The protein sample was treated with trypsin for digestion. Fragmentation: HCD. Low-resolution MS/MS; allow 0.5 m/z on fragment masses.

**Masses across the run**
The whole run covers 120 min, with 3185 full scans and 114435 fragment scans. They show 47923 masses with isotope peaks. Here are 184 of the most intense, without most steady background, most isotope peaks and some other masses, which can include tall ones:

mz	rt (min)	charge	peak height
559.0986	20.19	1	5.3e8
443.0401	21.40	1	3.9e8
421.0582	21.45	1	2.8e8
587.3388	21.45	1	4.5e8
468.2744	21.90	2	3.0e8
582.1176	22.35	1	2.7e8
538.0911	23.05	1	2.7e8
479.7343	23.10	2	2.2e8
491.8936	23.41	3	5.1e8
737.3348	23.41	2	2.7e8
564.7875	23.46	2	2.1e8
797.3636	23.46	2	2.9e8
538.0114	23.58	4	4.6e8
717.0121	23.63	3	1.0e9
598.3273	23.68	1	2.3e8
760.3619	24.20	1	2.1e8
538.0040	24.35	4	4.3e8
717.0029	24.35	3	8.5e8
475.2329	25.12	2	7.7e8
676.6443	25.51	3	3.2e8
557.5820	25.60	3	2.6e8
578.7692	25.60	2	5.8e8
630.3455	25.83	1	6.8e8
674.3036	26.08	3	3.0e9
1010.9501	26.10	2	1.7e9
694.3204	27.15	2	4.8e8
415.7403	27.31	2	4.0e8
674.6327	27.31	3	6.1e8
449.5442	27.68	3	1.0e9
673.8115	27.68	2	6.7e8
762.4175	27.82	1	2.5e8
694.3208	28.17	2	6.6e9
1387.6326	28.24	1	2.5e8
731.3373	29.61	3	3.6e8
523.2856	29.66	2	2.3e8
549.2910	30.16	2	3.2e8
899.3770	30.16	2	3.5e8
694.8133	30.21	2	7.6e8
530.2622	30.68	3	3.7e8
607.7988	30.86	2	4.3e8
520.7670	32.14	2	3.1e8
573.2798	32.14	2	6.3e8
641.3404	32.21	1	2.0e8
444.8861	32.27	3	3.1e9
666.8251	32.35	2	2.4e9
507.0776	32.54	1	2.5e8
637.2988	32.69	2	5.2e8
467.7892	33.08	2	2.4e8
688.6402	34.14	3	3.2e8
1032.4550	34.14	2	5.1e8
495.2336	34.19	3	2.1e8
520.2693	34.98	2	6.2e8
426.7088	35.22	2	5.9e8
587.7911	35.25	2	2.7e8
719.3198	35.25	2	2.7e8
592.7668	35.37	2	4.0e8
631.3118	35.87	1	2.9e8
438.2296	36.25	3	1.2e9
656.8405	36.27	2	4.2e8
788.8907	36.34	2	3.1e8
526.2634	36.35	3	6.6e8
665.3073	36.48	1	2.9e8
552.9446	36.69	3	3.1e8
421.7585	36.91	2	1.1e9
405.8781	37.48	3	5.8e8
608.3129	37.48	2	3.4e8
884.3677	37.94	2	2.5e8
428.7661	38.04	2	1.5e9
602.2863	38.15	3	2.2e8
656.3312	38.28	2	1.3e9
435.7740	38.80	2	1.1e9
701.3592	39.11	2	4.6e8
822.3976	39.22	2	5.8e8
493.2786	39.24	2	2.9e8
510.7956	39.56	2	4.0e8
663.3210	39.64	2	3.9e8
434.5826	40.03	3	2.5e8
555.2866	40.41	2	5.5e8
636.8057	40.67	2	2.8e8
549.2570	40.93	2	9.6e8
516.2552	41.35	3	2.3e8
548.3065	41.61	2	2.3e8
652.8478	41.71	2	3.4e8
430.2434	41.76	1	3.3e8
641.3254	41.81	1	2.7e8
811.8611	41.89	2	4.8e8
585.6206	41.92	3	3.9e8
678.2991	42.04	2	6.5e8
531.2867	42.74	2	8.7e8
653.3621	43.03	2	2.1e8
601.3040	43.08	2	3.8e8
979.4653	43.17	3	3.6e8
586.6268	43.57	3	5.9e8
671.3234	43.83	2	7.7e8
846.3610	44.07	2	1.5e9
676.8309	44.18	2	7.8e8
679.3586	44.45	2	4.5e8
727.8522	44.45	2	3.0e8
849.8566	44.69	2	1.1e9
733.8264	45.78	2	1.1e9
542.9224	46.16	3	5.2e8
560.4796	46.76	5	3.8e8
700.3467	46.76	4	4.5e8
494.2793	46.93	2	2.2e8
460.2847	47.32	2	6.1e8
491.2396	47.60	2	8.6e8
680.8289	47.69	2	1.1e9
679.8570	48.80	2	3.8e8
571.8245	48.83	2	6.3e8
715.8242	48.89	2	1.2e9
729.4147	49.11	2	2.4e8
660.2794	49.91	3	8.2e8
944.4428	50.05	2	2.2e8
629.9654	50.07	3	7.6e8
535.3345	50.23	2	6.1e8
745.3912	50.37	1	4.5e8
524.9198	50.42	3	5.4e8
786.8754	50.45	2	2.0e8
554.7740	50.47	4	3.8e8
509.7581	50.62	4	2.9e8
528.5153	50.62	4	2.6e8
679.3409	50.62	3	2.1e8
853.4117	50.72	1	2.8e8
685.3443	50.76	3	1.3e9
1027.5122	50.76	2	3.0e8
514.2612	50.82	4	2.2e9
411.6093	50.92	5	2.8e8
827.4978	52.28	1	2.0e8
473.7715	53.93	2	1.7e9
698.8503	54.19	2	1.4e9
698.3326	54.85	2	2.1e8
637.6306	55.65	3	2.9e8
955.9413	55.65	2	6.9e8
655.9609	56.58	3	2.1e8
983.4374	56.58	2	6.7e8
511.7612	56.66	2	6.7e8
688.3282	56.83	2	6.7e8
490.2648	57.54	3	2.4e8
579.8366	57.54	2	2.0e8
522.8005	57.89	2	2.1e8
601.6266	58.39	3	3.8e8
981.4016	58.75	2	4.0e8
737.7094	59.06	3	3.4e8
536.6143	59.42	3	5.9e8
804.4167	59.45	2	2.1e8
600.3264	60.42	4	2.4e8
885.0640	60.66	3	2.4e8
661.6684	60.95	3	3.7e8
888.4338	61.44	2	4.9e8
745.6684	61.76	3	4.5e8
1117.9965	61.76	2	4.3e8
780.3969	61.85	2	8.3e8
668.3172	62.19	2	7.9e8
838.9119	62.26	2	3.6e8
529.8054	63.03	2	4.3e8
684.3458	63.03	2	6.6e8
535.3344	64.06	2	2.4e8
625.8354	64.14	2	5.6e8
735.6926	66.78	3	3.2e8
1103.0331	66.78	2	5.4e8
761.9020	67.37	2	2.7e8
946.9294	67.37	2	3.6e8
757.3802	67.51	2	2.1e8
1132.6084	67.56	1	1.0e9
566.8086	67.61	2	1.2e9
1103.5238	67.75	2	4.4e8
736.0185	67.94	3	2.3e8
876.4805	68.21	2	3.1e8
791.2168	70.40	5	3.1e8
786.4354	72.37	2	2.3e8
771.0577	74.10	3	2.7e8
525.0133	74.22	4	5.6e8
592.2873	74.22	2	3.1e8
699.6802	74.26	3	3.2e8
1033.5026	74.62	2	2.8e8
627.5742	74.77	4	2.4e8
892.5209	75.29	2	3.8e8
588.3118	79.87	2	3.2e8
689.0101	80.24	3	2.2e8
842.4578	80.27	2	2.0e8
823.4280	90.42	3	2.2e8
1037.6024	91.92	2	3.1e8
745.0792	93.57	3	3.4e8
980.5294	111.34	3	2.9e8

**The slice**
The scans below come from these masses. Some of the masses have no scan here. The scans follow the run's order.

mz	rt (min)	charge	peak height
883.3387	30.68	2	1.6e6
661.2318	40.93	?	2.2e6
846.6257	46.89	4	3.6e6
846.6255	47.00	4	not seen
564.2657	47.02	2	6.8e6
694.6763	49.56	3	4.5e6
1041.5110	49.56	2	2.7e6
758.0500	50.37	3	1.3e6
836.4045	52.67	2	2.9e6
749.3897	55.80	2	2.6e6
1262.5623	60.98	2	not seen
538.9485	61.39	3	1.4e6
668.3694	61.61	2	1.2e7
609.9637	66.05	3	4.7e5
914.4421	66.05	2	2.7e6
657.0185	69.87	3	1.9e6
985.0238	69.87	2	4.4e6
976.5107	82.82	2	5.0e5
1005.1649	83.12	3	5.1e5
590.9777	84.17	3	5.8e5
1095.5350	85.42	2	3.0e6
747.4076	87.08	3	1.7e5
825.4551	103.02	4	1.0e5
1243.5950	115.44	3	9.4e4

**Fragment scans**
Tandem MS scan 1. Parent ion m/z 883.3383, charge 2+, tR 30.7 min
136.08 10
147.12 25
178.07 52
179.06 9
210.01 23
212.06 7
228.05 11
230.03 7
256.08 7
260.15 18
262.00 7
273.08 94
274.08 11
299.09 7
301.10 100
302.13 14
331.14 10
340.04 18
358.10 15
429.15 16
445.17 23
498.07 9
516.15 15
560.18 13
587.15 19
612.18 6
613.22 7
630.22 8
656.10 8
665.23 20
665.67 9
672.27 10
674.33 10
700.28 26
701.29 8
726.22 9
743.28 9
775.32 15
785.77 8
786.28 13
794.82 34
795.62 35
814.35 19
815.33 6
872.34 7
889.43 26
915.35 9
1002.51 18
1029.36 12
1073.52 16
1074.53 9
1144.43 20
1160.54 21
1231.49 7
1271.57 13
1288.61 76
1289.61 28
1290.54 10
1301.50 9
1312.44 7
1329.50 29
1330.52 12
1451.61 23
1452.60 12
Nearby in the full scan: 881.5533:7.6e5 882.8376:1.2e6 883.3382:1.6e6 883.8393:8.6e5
Likeliest peptide: none found

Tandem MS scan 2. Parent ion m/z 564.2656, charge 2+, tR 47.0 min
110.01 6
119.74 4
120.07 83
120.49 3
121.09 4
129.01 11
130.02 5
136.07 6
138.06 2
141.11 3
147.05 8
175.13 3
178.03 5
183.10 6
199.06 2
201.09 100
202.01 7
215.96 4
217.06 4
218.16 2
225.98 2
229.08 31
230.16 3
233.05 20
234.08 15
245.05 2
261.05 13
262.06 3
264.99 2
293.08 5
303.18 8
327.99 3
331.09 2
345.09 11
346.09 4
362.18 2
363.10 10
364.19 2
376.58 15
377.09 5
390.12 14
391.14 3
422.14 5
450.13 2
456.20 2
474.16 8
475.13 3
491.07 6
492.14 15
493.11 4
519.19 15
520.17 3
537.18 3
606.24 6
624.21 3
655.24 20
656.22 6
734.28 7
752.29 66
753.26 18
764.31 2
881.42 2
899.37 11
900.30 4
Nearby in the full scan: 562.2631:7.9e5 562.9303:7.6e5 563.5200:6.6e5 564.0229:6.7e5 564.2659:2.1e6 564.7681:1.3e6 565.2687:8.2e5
Likeliest peptide: DLFPYEESK
Certainty: confident
Labelled peaks: 120.07 = immonium F, 129.01 = y1-H2O, 136.07 = immonium Y, 147.05 = y1, 201.09 = a2, 217.06 = y2-NH3, 229.08 = b2, 234.08 = y2, 345.09 = y3-H2O, 363.10 = y3, 364.19 = y3 iso1, 376.58 = y6^2+, 450.13 = y7^2+, 474.16 = y4-H2O, 492.14 = y4, 493.11 = y4 iso1, 655.24 = y5, 656.22 = y5 iso1, 734.28 = y6-H2O, 752.29 = y6, 753.26 = y6 iso1, 881.42 = y7-H2O, 899.37 = y7, 900.30 = y7 iso1

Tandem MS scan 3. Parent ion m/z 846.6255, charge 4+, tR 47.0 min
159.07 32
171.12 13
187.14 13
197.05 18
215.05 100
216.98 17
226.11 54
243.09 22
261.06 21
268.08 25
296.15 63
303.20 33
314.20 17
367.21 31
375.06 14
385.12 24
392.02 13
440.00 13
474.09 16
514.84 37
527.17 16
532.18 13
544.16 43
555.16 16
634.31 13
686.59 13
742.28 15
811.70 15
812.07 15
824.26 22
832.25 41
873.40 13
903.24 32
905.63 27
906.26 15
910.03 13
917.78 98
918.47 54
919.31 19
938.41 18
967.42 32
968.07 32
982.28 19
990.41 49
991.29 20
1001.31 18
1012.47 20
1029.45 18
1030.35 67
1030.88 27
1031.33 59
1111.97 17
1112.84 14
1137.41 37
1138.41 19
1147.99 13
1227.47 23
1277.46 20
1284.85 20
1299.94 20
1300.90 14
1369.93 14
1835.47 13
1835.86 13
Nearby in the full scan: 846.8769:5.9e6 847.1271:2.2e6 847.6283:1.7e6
Likeliest peptide: ELAAVSVDC[Carbamidomethyl]SEYPKPDC[Carbamidomethyl]TAEDRPLC[Carbamidomethyl]GSDNK
Certainty: confident
Labelled peaks: 215.05 = a2, 243.09 = b2, 261.06 = y2, 296.15 = b3-H2O, 314.20 = b3, 367.21 = b4-H2O, 385.12 = b4, 812.07 = y14^2+, 824.26 = b15^2+, 832.25 = b22^3+, 873.40 = y8-NH3, 905.63 = y23^3+, 917.78 = y16^2+, 938.41 = y24^3+, 967.42 = y25^3+, 982.28 = y17^2+, 1029.45 = y9-NH3, 1030.35 = y18^2+, 1111.97 = y19^2+ or b20^2+, 1299.94 = y22^2+

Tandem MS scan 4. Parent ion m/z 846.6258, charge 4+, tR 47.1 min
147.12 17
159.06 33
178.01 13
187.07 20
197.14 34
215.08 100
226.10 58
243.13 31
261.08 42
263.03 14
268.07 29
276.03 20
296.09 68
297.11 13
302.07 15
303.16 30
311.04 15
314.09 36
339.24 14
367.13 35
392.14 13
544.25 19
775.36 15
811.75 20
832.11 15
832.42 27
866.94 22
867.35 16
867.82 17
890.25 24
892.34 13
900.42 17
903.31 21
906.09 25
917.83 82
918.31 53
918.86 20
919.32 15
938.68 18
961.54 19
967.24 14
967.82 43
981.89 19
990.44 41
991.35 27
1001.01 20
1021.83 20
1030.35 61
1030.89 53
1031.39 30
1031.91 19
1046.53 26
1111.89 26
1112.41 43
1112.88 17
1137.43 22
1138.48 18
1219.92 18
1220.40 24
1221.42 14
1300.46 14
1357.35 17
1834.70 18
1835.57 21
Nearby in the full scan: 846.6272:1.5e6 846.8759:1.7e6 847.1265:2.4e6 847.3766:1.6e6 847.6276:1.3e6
Same precursor as scan 3 and at about the same time. Shared peaks include that scan's b22^3+, y2, y14^2+, y16^2+, y17^2+, y18^2+, y24^3+ and y25^3+.
Likeliest peptide: ELAAVSVDC[Carbamidomethyl]SEYPKPDC[Carbamidomethyl]TAEDRPLC[Carbamidomethyl]GSDNK
Certainty: confident
Labelled peaks: 147.12 = y1, 215.08 = a2, 243.13 = b2 or y2-H2O, 261.08 = y2, 296.09 = b3-H2O, 314.09 = b3, 367.13 = b4-H2O, 775.36 = b14^2+ or y7-H2O, 811.75 = y14^2+, 832.11 = b22^3+, 867.35 = y22^3+, 890.25 = y8, 917.83 = y16^2+, 938.68 = y24^3+, 961.54 = b17^2+, 967.82 = y25^3+, 981.89 = y17^2+, 1030.35 = y18^2+, 1046.53 = y9, 1111.89 = y19^2+ or b20^2+, 1220.40 = y21^2+, 1300.46 = y22^2+, 1357.35 = y23^2+, 1834.70 = y16, 1835.57 = y16 iso1

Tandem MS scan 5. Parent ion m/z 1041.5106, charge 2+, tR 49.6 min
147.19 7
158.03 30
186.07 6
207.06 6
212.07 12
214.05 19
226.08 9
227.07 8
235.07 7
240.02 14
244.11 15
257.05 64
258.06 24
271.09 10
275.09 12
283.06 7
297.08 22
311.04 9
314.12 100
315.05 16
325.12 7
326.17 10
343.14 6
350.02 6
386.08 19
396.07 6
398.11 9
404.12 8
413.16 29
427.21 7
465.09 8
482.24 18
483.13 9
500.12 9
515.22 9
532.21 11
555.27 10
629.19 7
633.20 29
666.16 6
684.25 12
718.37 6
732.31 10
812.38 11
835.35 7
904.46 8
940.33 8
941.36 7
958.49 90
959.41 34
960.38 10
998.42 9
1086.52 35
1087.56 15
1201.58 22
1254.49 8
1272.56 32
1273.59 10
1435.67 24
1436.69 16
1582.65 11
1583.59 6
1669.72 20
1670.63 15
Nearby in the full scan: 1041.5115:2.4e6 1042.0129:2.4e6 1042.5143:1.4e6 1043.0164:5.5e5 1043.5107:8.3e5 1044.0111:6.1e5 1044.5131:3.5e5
Likeliest peptide: [Carbamyl]-NVGVSFYADKPEVTQEQK
Certainty: probable
Labelled peaks: 147.19 = y1, 158.03 = b1, 240.02 = b2-NH3, 257.05 = b2, 275.09 = y2, 297.08 = b3-NH3, 314.12 = b3, 386.08 = y3-H2O, 396.07 = b4-NH3, 404.12 = y3, 413.16 = b4, 482.24 = b5-H2O, 500.12 = b5, 515.22 = y4-NH3, 532.21 = y4, 629.19 = b6-H2O, 633.20 = y5, 718.37 = y12^2+, 732.31 = y6, 835.35 = y14^2+, 940.33 = y8-H2O, 958.49 = y8, 959.41 = y8 iso1, 1086.52 = y9, 1087.56 = y9 iso1, 1201.58 = y10, 1254.49 = y11-H2O, 1272.56 = y11, 1273.59 = y11 iso1, 1435.67 = y12, 1436.69 = y12 iso1, 1582.65 = y13, 1583.59 = y13 iso1, 1669.72 = y14, 1670.63 = y14 iso1

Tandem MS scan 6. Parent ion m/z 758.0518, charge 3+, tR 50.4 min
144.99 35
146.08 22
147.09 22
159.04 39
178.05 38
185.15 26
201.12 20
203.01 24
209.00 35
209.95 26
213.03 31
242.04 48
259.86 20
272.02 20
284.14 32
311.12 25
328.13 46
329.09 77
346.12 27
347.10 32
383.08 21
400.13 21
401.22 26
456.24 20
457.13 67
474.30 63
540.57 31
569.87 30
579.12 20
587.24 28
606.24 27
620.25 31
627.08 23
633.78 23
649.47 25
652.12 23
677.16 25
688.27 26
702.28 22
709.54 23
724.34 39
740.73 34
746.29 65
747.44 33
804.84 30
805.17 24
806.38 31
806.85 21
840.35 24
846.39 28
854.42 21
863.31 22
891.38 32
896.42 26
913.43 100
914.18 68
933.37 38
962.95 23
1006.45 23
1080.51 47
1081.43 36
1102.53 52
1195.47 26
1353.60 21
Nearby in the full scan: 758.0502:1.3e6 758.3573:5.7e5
Likeliest peptide: GSDSVTIFLRDPSGDHIQQAK picked at isotope +1
Certainty: confident
Labelled peaks: 144.99 = b2, 147.09 = y1, 201.12 = y2-NH3, 242.04 = b3-H2O, 328.13 = y3-H2O, 329.09 = b4-H2O, 346.12 = y3, 347.10 = b4, 456.24 = y4-H2O, 474.30 = y4, 540.57 = y10^2+, 587.24 = y5, 688.27 = b13^2+, 724.34 = y6, 806.38 = y14^2+, 854.42 = y15-NH3^2+ or y15-H2O^2+, 863.31 = y15^2+, 896.42 = y8, 913.43 = y16^2+, 962.95 = y17^2+, 1006.45 = y18^2+, 1080.51 = y10, 1081.43 = y10 iso1, 1195.47 = y11

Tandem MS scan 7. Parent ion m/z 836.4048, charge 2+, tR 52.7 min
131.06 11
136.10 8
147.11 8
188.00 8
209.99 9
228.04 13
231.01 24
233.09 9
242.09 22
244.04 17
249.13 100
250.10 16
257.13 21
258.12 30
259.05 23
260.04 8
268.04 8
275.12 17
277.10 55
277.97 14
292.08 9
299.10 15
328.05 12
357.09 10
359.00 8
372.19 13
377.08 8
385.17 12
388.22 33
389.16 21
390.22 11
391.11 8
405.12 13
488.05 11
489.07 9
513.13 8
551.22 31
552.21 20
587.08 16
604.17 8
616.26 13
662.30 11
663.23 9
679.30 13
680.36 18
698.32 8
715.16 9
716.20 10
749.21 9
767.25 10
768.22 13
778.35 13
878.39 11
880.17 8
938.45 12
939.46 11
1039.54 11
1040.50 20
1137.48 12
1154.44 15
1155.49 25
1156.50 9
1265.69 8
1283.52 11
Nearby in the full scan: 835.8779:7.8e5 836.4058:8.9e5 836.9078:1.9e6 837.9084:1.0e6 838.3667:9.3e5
Likeliest peptide: EFLQDTC[Carbamidomethyl]VQYIQK
Certainty: confident
Labelled peaks: 136.10 = immonium Y, 147.11 = y1, 249.13 = a2, 257.13 = y2-H2O, 258.12 = y2-NH3, 275.12 = y2, 277.10 = b2, 372.19 = b3-H2O, 388.22 = y3, 551.22 = y4, 616.26 = b5-NH3, 662.30 = y5-NH3, 679.30 = y5, 698.32 = y11^2+, 716.20 = b6-H2O, 778.35 = y6, 938.45 = y7, 1039.54 = y8, 1137.48 = y9-NH3, 1154.44 = y9

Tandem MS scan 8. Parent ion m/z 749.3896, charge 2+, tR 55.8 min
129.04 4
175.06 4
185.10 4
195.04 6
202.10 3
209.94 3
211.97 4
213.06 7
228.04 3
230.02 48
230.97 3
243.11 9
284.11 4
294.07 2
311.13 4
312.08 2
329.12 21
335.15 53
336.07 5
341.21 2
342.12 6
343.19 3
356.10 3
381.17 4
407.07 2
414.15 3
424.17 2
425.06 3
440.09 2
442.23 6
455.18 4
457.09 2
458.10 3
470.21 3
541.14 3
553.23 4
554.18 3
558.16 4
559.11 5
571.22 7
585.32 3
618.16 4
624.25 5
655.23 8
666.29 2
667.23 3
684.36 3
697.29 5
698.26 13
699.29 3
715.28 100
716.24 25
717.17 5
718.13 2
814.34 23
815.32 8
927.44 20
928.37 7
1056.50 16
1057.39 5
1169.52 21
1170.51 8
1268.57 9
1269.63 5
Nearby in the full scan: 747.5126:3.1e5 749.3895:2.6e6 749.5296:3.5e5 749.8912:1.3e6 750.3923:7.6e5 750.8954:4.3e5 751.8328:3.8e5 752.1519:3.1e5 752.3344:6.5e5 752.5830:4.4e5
Likeliest peptide: TQVLELVPPADC[Carbamidomethyl]R
Certainty: confident
Labelled peaks: 175.06 = y1, 202.10 = a2, 211.97 = b2-H2O, 213.06 = b2-NH3, 230.02 = b2, 311.13 = b3-H2O, 329.12 = b3, 335.15 = y2, 414.15 = a4, 424.17 = b4-H2O, 442.23 = b4, 553.23 = b5-H2O, 571.22 = b5, 585.32 = y10^2+, 618.16 = y5, 666.29 = b6-H2O, 667.23 = b6-NH3, 684.36 = b6, 697.29 = y6-H2O, 698.26 = y6-NH3, 699.29 = y6-NH3 iso1, 715.28 = y6, 716.24 = y6 iso1, 814.34 = y7, 815.32 = y7 iso1, 927.44 = y8, 928.37 = y8 iso1, 1056.50 = y9, 1057.39 = y9 iso1, 1169.52 = y10, 1170.51 = y10 iso1, 1268.57 = y11, 1269.63 = y11 iso1

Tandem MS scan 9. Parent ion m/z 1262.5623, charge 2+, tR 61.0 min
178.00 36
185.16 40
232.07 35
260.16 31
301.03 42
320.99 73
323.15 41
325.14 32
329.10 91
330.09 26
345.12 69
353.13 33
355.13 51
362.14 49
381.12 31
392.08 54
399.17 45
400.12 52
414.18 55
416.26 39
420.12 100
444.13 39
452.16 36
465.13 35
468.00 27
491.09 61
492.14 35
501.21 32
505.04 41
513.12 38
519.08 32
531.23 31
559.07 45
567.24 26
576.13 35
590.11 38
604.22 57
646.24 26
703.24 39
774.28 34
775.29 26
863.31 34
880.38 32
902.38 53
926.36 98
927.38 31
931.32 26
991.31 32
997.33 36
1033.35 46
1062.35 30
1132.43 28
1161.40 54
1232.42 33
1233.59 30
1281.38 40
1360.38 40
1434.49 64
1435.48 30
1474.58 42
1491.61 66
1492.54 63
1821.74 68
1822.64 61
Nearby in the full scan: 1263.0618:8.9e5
Likeliest peptide: LAC[Carbamidomethyl]C[Carbamidomethyl]VVGLC[Carbamidomethyl]GPGPWAHQAQENAE
Certainty: probable
Labelled peaks: 185.16 = b2, 345.12 = b3, 505.04 = b4, 590.11 = y5, 604.22 = b5, 703.24 = b6, 926.36 = y8, 927.38 = y8 iso1, 997.33 = y9, 1033.35 = b9, 1434.49 = y13, 1435.48 = y13 iso1, 1491.61 = y14, 1492.54 = y14 iso1, 1821.74 = y17, 1822.64 = y17 iso1

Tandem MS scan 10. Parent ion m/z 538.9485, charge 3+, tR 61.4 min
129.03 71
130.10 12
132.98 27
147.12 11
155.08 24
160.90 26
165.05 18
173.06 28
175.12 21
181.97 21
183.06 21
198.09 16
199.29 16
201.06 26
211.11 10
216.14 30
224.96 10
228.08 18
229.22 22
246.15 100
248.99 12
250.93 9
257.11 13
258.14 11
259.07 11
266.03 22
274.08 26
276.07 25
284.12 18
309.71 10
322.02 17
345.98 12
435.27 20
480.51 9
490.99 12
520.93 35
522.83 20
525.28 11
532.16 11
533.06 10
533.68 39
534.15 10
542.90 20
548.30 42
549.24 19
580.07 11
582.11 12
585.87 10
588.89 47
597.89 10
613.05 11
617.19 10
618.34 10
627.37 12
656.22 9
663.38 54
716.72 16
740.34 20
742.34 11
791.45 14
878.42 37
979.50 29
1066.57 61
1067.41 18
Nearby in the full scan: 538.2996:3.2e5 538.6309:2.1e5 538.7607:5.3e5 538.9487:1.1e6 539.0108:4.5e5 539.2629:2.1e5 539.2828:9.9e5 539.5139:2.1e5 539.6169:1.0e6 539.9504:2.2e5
Likeliest peptide: C[Carbamidomethyl]LFQSTSKDLLFR
Certainty: confident
Labelled peaks: 132.98 = a1, 175.12 = y1, 246.15 = a2, 274.08 = b2, 322.02 = y2, 435.27 = y3, 532.16 = b4-NH3, 533.68 = y9^2+, 548.30 = y4, 588.89 = y10-H2O^2+, 597.89 = y10^2+, 663.38 = y5, 791.45 = y6, 878.42 = y7, 979.50 = y8, 1066.57 = y9

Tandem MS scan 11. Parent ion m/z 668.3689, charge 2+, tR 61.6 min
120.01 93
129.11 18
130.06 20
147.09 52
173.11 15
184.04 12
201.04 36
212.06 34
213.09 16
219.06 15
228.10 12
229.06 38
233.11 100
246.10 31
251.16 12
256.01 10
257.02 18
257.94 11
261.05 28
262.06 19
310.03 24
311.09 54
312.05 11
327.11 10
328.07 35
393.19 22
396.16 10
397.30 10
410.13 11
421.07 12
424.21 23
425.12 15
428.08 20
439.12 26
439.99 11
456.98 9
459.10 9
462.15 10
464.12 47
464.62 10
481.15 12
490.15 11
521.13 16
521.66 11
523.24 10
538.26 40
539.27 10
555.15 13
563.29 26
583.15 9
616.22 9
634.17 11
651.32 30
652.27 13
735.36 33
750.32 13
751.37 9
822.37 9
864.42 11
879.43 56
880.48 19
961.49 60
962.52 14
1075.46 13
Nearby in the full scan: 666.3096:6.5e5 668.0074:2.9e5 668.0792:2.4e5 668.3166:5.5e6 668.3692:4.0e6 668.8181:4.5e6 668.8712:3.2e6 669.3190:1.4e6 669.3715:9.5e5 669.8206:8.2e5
Likeliest peptide: LFNPNVIVEYK
Certainty: confident
Labelled peaks: 120.01 = immonium F, 129.11 = y1-H2O, 130.06 = y1-NH3, 147.09 = y1, 233.11 = a2, 261.05 = b2, 310.03 = y2, 439.12 = y3, 439.99 = y3 iso1, 538.26 = y4, 539.27 = y4 iso1, 651.32 = y5, 652.27 = y5 iso1, 750.32 = y6, 864.42 = y7, 879.43 = b8-H2O, 961.49 = y8, 962.52 = y8 iso1, 1075.46 = y9

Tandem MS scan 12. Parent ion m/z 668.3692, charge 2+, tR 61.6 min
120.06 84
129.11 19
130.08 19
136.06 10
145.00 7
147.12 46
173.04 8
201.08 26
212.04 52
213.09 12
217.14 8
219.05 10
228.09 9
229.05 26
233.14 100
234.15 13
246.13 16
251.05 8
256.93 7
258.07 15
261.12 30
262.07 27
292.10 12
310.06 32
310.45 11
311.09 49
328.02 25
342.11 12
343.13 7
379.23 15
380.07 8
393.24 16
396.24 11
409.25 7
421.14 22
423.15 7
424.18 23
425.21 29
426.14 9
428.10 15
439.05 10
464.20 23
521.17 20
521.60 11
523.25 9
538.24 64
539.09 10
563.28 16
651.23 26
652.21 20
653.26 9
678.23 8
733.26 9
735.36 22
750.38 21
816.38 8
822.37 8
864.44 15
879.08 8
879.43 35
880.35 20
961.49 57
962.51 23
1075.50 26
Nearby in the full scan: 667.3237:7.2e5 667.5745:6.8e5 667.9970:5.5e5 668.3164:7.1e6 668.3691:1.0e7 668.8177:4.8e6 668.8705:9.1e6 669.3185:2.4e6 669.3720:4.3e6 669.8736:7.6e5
The same precursor as scan 11 and at about the same time. The peaks in common include that scan's y2, y3, y4, y5, y6, y7, y8 and y9.
Likeliest peptide: LFNPNVIVEYK
Certainty: confident
Labelled peaks: 120.06 = immonium F, 129.11 = y1-H2O, 130.08 = y1-NH3, 136.06 = immonium Y, 147.12 = y1, 233.14 = a2, 261.12 = b2, 292.10 = y2-H2O, 310.06 = y2, 421.14 = y3-H2O, 439.05 = y3, 521.17 = y4-NH3, 538.24 = y4, 539.09 = y4 iso1, 651.23 = y5, 750.38 = y6, 864.44 = y7, 879.43 = b8-H2O, 880.35 = b8-H2O iso1, 961.49 = y8, 962.51 = y8 iso1, 1075.50 = y9

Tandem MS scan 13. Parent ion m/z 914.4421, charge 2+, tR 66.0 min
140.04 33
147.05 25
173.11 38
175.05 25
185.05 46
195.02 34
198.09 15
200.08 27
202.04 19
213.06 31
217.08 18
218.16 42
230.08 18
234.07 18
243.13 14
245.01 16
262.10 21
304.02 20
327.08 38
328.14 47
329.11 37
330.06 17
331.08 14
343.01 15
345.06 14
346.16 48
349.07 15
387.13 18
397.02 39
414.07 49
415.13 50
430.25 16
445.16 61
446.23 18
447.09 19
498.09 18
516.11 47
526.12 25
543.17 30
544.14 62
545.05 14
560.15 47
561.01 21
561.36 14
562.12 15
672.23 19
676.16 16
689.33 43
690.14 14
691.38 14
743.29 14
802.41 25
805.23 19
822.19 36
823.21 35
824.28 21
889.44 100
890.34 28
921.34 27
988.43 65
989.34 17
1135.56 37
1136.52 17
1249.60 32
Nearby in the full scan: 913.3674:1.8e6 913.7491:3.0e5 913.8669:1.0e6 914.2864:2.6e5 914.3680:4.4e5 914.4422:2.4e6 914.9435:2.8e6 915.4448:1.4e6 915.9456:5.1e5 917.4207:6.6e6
Likeliest peptide: QTDSFNFVSLEDVQAK
Certainty: confident
Labelled peaks: 147.05 = y1, 200.08 = y2-H2O, 202.04 = a2, 213.06 = b2-NH3, 218.16 = y2, 230.08 = b2, 327.08 = b3-H2O, 328.14 = y3-H2O or b3-NH3, 345.06 = b3, 346.16 = y3, 414.07 = b4-H2O, 415.13 = b4-NH3, 445.16 = y4 or y8^2+, 543.17 = y5-NH3, 560.15 = y5, 561.01 = y5 iso1, 672.23 = y6-NH3, 676.16 = b6-NH3, 689.33 = y6, 690.14 = y6 iso1, 802.41 = y7, 889.44 = y8, 890.34 = y8 iso1, 921.34 = b8-H2O, 988.43 = y9, 989.34 = y9 iso1, 1135.56 = y10, 1136.52 = y10 iso1, 1249.60 = y11

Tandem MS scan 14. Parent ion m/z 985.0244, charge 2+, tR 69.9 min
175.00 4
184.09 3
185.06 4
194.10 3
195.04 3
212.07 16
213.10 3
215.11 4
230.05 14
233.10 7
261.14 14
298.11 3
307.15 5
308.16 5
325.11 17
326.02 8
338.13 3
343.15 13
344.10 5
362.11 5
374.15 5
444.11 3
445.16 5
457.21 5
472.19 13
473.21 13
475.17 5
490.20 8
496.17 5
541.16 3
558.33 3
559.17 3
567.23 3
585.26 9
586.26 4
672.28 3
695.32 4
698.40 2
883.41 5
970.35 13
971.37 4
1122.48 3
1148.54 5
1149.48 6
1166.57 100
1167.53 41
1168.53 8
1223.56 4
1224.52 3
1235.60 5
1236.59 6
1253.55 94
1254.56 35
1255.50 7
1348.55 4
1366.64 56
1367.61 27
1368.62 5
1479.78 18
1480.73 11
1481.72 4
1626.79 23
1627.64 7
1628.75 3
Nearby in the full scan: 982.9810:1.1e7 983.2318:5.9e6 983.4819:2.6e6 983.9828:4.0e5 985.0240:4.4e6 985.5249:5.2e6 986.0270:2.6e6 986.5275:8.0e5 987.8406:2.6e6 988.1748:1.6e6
Likeliest peptide: QTIFLLSPVSSTQAGTYR
Certainty: confident
Labelled peaks: 175.00 = y1, 212.07 = b2-H2O, 230.05 = b2, 325.11 = b3-H2O, 338.13 = y2, 343.15 = b3, 472.19 = b4-H2O, 473.21 = b4-NH3, 490.20 = b4, 496.17 = y4, 567.23 = y5, 585.26 = b5-H2O, 695.32 = y6, 698.40 = b6-H2O, 970.35 = y9, 971.37 = y9 iso1, 1148.54 = y11-H2O, 1149.48 = y11-NH3, 1166.57 = y11, 1167.53 = y11 iso1, 1235.60 = y12-H2O, 1236.59 = y12-NH3, 1253.55 = y12, 1254.56 = y12 iso1, 1348.55 = y13-H2O, 1366.64 = y13, 1367.61 = y13 iso1, 1479.78 = y14, 1480.73 = y14 iso1, 1626.79 = y15, 1627.64 = y15 iso1

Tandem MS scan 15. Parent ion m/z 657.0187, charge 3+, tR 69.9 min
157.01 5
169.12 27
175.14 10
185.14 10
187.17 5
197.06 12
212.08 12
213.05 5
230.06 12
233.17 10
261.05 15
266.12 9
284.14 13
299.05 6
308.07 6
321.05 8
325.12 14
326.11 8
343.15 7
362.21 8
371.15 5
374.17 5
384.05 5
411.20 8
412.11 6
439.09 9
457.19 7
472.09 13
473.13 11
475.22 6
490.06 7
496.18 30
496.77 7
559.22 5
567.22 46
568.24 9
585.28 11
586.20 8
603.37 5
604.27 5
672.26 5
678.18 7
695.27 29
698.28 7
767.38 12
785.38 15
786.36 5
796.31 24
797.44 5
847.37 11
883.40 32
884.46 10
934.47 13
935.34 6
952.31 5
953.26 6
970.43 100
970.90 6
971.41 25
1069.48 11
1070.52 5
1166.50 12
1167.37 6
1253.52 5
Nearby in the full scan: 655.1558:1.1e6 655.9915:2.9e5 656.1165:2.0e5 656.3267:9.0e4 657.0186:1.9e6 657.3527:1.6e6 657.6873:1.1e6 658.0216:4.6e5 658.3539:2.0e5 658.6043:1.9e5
The same neutral mass as scan 14, in a different charge state and at about the same time. The peaks in common include that scan's b4, y1, y4, y5, y6, y9, y11 and y12.
Likeliest peptide: QTIFLLSPVSSTQAGTYR
Certainty: confident
Labelled peaks: 157.01 = y1-H2O, 175.14 = y1, 212.08 = b2-H2O, 230.06 = b2, 284.14 = y5^2+, 321.05 = y2-NH3, 325.12 = b3-H2O, 343.15 = b3, 439.09 = y3, 490.06 = b4, 496.18 = y4, 567.22 = y5, 568.24 = y5 iso1, 585.28 = b5-H2O, 603.37 = b5, 678.18 = y6-NH3, 695.27 = y6, 698.28 = b6-H2O, 785.38 = b7-H2O, 796.31 = y7, 797.44 = y7 iso1, 883.40 = y8, 884.46 = y8 iso1, 970.43 = y9, 1069.48 = y10, 1070.52 = y10 iso1, 1166.50 = y11, 1167.37 = y11 iso1, 1253.52 = y12

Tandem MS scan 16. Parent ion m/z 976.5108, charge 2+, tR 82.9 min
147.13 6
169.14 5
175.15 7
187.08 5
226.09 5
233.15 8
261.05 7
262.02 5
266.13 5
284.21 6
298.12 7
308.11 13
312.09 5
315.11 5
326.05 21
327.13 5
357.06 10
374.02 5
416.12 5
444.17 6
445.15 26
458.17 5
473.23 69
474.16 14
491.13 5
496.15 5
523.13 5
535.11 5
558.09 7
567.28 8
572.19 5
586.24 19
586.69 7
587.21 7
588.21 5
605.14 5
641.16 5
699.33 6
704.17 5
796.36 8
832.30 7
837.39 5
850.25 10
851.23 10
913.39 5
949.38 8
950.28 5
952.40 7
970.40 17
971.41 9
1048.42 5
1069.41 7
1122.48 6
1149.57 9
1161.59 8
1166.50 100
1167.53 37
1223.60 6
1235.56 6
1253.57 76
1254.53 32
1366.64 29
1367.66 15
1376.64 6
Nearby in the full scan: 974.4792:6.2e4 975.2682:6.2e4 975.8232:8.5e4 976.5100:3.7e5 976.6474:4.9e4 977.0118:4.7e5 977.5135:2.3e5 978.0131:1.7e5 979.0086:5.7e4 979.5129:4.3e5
Relative to scan 14, this peptide measures about 17.03 Da lighter. Recurring here: scan 14's y1, y4, y5, y9, y11, y12 and y13. Moved by the same mass: that scan's b3 to 326.05, b4 to 473.23.
Likeliest peptide: [Gln->pyro-Glu]-QTIFLLSPVSSTQAGTYR
Certainty: confident
Labelled peaks: 175.15 = y1, 298.12 = a3, 308.11 = b3-H2O, 326.05 = b3, 445.15 = a4, 473.23 = b4, 474.16 = b4 iso1, 496.15 = y4, 567.28 = y5, 586.24 = b5, 699.33 = b6, 796.36 = y7, 952.40 = y9-H2O, 970.40 = y9, 971.41 = y9 iso1, 1149.57 = y11-NH3, 1166.50 = y11, 1167.53 = y11 iso1, 1235.56 = y12-H2O, 1253.57 = y12, 1254.53 = y12 iso1, 1366.64 = y13

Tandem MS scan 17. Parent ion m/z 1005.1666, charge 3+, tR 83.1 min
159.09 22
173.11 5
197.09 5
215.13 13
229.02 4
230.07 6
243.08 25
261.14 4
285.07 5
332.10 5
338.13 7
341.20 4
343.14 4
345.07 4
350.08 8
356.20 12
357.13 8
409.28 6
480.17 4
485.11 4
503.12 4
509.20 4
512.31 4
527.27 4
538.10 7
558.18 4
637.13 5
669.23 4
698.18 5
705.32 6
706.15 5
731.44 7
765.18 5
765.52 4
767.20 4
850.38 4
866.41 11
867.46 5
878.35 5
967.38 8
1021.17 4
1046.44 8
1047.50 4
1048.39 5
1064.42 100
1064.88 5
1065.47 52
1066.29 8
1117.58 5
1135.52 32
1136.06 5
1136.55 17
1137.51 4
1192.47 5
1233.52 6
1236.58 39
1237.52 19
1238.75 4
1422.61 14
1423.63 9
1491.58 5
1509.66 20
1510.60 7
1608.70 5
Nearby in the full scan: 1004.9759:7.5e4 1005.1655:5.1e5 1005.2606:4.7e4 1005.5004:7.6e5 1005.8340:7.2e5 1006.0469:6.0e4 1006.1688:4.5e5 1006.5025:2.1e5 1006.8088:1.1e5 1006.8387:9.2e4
Likeliest peptide: EIIFSDITENAATVSWTAPTTQVESFR
Certainty: confident
Labelled peaks: 159.09 = immonium W, 215.13 = a2, 243.08 = b2, 338.13 = b3-H2O, 356.20 = b3, 409.28 = y3, 503.12 = b4, 538.10 = y4, 637.13 = y5, 705.32 = b6, 866.41 = y7, 867.46 = y7 iso1, 967.38 = y8, 1046.44 = y9-H2O, 1048.39 = b9, 1064.42 = y9, 1117.58 = y10-H2O, 1135.52 = y10, 1233.52 = b11, 1236.58 = y11, 1237.52 = y11 iso1, 1422.61 = y12, 1423.63 = y12 iso1, 1509.66 = y13, 1510.60 = y13 iso1, 1608.70 = y14

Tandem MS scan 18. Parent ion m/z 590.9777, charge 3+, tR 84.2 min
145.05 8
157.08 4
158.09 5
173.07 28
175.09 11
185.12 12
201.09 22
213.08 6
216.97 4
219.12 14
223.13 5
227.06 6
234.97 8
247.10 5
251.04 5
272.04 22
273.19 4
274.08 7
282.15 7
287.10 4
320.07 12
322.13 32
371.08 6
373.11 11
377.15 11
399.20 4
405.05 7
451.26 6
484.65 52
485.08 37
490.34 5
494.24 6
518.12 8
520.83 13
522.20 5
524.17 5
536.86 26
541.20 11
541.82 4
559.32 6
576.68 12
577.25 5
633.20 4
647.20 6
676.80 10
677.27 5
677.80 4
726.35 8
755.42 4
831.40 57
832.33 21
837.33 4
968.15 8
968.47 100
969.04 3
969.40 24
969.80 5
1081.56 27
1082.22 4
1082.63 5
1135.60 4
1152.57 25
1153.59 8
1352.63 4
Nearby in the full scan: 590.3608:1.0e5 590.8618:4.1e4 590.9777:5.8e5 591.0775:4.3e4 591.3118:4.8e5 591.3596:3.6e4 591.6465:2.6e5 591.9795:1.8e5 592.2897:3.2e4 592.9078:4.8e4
Likeliest peptide: GDFVSLALHN[Ammonia-loss]GLLEFR
Certainty: likely
Labelled peaks: 145.05 = a2, 157.08 = y1-H2O, 158.09 = y1-NH3, 173.07 = b2, 175.09 = y1, 320.07 = b3, 322.13 = y2, 451.26 = y3, 485.08 = y8^2+, 541.20 = y9^2+, 576.68 = y10^2+, 676.80 = y12^2+, 677.27 = y5, 726.35 = y13^2+, 831.40 = y7, 832.33 = y7 iso1, 968.47 = y8, 1081.56 = y9, 1135.60 = y10-NH3, 1152.57 = y10, 1153.59 = y10 iso1, 1352.63 = y12

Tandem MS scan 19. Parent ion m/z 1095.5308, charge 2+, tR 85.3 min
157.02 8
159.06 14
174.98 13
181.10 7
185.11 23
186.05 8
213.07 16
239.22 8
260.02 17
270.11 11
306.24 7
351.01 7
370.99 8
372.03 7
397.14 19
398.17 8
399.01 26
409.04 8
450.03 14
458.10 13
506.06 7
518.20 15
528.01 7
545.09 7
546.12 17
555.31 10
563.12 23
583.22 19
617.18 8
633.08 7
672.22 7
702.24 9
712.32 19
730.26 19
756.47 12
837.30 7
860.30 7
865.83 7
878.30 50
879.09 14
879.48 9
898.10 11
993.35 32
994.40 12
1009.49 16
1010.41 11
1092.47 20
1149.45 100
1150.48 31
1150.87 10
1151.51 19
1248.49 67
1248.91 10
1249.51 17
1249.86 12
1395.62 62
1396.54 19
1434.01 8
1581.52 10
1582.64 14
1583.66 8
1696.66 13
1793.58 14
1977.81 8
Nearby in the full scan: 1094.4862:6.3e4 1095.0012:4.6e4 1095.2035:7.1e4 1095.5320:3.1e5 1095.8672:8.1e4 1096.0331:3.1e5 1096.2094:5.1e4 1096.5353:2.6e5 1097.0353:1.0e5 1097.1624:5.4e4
Likeliest peptide: IVPSPDWFVGVDSLDLC[Carbamidomethyl]DR
Certainty: confident
Labelled peaks: 157.02 = y1-H2O, 159.06 = immonium W, 174.98 = y1, 185.11 = a2, 213.07 = b2, 397.14 = b4, 450.03 = y3, 545.09 = y4-H2O, 546.12 = y4-NH3, 563.12 = y4, 860.30 = y7-H2O, 878.30 = y7, 993.35 = y8, 994.40 = y8 iso1, 1092.47 = y9, 1149.45 = y10, 1150.48 = y10 iso1, 1248.49 = y11, 1395.62 = y12, 1396.54 = y12 iso1, 1581.52 = y13, 1696.66 = y14, 1793.58 = y15, 1977.81 = y17

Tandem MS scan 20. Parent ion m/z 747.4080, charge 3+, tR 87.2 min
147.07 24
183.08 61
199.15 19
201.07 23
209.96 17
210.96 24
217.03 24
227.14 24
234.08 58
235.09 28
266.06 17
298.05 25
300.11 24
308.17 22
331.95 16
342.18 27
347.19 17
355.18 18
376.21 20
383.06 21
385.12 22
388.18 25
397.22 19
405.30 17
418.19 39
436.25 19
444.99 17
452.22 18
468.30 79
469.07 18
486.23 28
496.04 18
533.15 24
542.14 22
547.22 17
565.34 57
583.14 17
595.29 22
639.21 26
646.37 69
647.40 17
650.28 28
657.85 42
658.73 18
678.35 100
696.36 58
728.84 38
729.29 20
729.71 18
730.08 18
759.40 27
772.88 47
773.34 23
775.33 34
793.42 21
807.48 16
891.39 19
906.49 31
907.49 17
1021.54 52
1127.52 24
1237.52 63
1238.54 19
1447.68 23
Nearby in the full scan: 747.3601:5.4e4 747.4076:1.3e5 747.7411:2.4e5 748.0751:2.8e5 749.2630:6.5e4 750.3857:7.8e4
Likeliest peptide: EVKEPLPPLSEDFLLDALSK
Certainty: confident
Labelled peaks: 147.07 = y1, 201.07 = a2, 234.08 = y2, 347.19 = y3, 397.22 = b7^2+, 418.19 = y4, 468.30 = b4-H2O, 486.23 = b4, 533.15 = y5, 565.34 = b5-H2O, 583.14 = b5, 646.37 = y6, 647.40 = y6 iso1, 678.35 = b6-H2O, 696.36 = b6, 759.40 = y7, 772.88 = y14^2+, 775.33 = b7-H2O, 793.42 = b7, 906.49 = y8, 907.49 = y8 iso1, 1021.54 = y9, 1237.52 = y11, 1238.54 = y11 iso1, 1447.68 = y13

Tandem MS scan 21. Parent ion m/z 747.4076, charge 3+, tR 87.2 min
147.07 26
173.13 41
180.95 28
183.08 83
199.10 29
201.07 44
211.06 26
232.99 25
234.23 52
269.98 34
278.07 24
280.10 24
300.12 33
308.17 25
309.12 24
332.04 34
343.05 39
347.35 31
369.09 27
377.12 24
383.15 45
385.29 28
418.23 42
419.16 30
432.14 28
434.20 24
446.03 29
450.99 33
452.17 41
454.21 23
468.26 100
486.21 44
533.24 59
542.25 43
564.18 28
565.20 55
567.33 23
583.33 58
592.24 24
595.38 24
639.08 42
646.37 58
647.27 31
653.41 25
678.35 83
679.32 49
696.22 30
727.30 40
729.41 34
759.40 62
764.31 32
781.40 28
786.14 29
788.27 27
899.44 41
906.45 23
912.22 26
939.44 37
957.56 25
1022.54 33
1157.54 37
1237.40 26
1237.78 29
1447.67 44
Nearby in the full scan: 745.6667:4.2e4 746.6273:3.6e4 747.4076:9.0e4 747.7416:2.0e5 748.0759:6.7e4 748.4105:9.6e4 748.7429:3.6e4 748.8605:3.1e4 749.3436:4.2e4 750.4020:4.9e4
Same precursor as scan 20 and at about the same time. The peaks in common include that scan's y2, y3, y4, y5, y6, y7, y8 and y13.
Likeliest peptide: EVKEPLPPLSEDFLLDALSK
Certainty: confident
Labelled peaks: 147.07 = y1, 201.07 = a2, 211.06 = b2-H2O, 234.23 = y2, 347.35 = y3, 418.23 = y4, 446.03 = b8^2+, 454.21 = y8^2+, 468.26 = b4-H2O, 486.21 = b4, 533.24 = y5, 583.33 = b5, 646.37 = y6, 647.27 = y6 iso1, 678.35 = b6-H2O, 696.22 = b6, 759.40 = y7, 906.45 = y8, 912.22 = b16^2+, 1447.67 = y13

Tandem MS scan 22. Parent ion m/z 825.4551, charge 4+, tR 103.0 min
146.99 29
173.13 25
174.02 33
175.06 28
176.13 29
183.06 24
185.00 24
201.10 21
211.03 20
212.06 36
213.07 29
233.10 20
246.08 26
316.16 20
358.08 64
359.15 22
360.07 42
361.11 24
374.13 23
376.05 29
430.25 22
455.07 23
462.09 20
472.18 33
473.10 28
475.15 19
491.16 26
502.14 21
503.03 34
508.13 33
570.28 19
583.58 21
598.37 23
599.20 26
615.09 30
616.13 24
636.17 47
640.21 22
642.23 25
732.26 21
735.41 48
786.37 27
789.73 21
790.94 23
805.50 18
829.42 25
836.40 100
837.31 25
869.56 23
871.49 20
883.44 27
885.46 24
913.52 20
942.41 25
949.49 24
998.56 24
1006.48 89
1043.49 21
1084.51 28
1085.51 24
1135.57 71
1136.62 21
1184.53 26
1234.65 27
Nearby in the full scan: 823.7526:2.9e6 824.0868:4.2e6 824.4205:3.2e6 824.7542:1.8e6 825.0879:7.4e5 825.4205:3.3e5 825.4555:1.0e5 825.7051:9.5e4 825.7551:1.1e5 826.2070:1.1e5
Likeliest peptide: LPAFGETLLLELEKDPGLQVEGLTVQYLGR
Certainty: confident
Labelled peaks: 173.13 = y3^2+, 175.06 = y1, 183.06 = a2, 211.03 = b2, 491.16 = y4-NH3, 508.13 = y4, 636.17 = y5, 735.41 = y6, 829.42 = b8, 836.40 = y7, 837.31 = y7 iso1, 942.41 = b9, 949.49 = y8, 1006.48 = y9, 1135.57 = y10, 1136.62 = y10 iso1, 1184.53 = b11, 1234.65 = y11

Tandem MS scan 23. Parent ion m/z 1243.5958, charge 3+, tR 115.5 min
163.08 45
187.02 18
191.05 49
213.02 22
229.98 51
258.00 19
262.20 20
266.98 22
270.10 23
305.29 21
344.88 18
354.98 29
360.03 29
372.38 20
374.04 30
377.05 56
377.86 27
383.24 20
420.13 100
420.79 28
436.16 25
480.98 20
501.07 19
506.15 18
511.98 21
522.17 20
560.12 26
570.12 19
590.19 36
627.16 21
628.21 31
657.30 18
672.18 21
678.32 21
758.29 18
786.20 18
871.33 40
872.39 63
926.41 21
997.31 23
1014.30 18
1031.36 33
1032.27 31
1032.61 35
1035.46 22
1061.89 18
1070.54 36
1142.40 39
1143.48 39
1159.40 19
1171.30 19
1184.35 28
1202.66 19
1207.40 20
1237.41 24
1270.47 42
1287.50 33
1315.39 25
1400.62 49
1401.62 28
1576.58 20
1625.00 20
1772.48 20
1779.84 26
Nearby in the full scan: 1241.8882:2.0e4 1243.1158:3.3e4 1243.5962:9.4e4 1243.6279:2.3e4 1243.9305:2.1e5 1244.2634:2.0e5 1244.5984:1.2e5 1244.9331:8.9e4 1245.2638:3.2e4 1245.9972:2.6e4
Likeliest peptide: [Carbamyl]-FNDLGEENFQGLVLIAFSQYLQQC[Carbamidomethyl]PFDEHVK
Certainty: possible
Labelled peaks: 163.08 = a1, 191.05 = b1, 383.24 = y3, 420.13 = b3, 436.16 = y7^2+, 590.19 = b5, 627.16 = y5, 871.33 = y7, 1014.30 = y8-NH3, 1031.36 = y8, 1142.40 = y29^3+ or y9-NH3, 1159.40 = y9, 1237.41 = b10, 1270.47 = y10-NH3, 1287.50 = y10, 1400.62 = y11, 1401.62 = y11 iso1

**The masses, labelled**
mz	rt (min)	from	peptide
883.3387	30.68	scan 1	unassigned
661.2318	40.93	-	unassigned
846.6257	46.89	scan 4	ELAAVSVDC[Carbamidomethyl]SEYPKPDC[Carbamidomethyl]TAEDRPLC[Carbamidomethyl]GSDNK
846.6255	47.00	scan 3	ELAAVSVDC[Carbamidomethyl]SEYPKPDC[Carbamidomethyl]TAEDRPLC[Carbamidomethyl]GSDNK
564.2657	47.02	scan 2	DLFPYEESK
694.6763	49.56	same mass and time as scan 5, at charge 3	[Carbamyl]-NVGVSFYADKPEVTQEQK
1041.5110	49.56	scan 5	[Carbamyl]-NVGVSFYADKPEVTQEQK
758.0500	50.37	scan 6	GSDSVTIFLRDPSGDHIQQAK picked at isotope +1
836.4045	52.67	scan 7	EFLQDTC[Carbamidomethyl]VQYIQK
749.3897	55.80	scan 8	TQVLELVPPADC[Carbamidomethyl]R
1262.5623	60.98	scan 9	LAC[Carbamidomethyl]C[Carbamidomethyl]VVGLC[Carbamidomethyl]GPGPWAHQAQENAE
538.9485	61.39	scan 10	C[Carbamidomethyl]LFQSTSKDLLFR
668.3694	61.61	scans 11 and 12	LFNPNVIVEYK
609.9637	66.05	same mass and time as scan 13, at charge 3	QTDSFNFVSLEDVQAK
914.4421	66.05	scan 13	QTDSFNFVSLEDVQAK
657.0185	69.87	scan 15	QTIFLLSPVSSTQAGTYR
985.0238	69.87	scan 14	QTIFLLSPVSSTQAGTYR
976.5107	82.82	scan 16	[Gln->pyro-Glu]-QTIFLLSPVSSTQAGTYR
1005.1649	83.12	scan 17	EIIFSDITENAATVSWTAPTTQVESFR
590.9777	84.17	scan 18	GDFVSLALHN[Ammonia-loss]GLLEFR (uncertain)
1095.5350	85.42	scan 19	IVPSPDWFVGVDSLDLC[Carbamidomethyl]DR
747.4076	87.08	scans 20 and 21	EVKEPLPPLSEDFLLDALSK
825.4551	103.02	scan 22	LPAFGETLLLELEKDPGLQVEGLTVQYLGR
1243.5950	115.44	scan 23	[Carbamyl]-FNDLGEENFQGLVLIAFSQYLQQC[Carbamidomethyl]PFDEHVK (only a guess)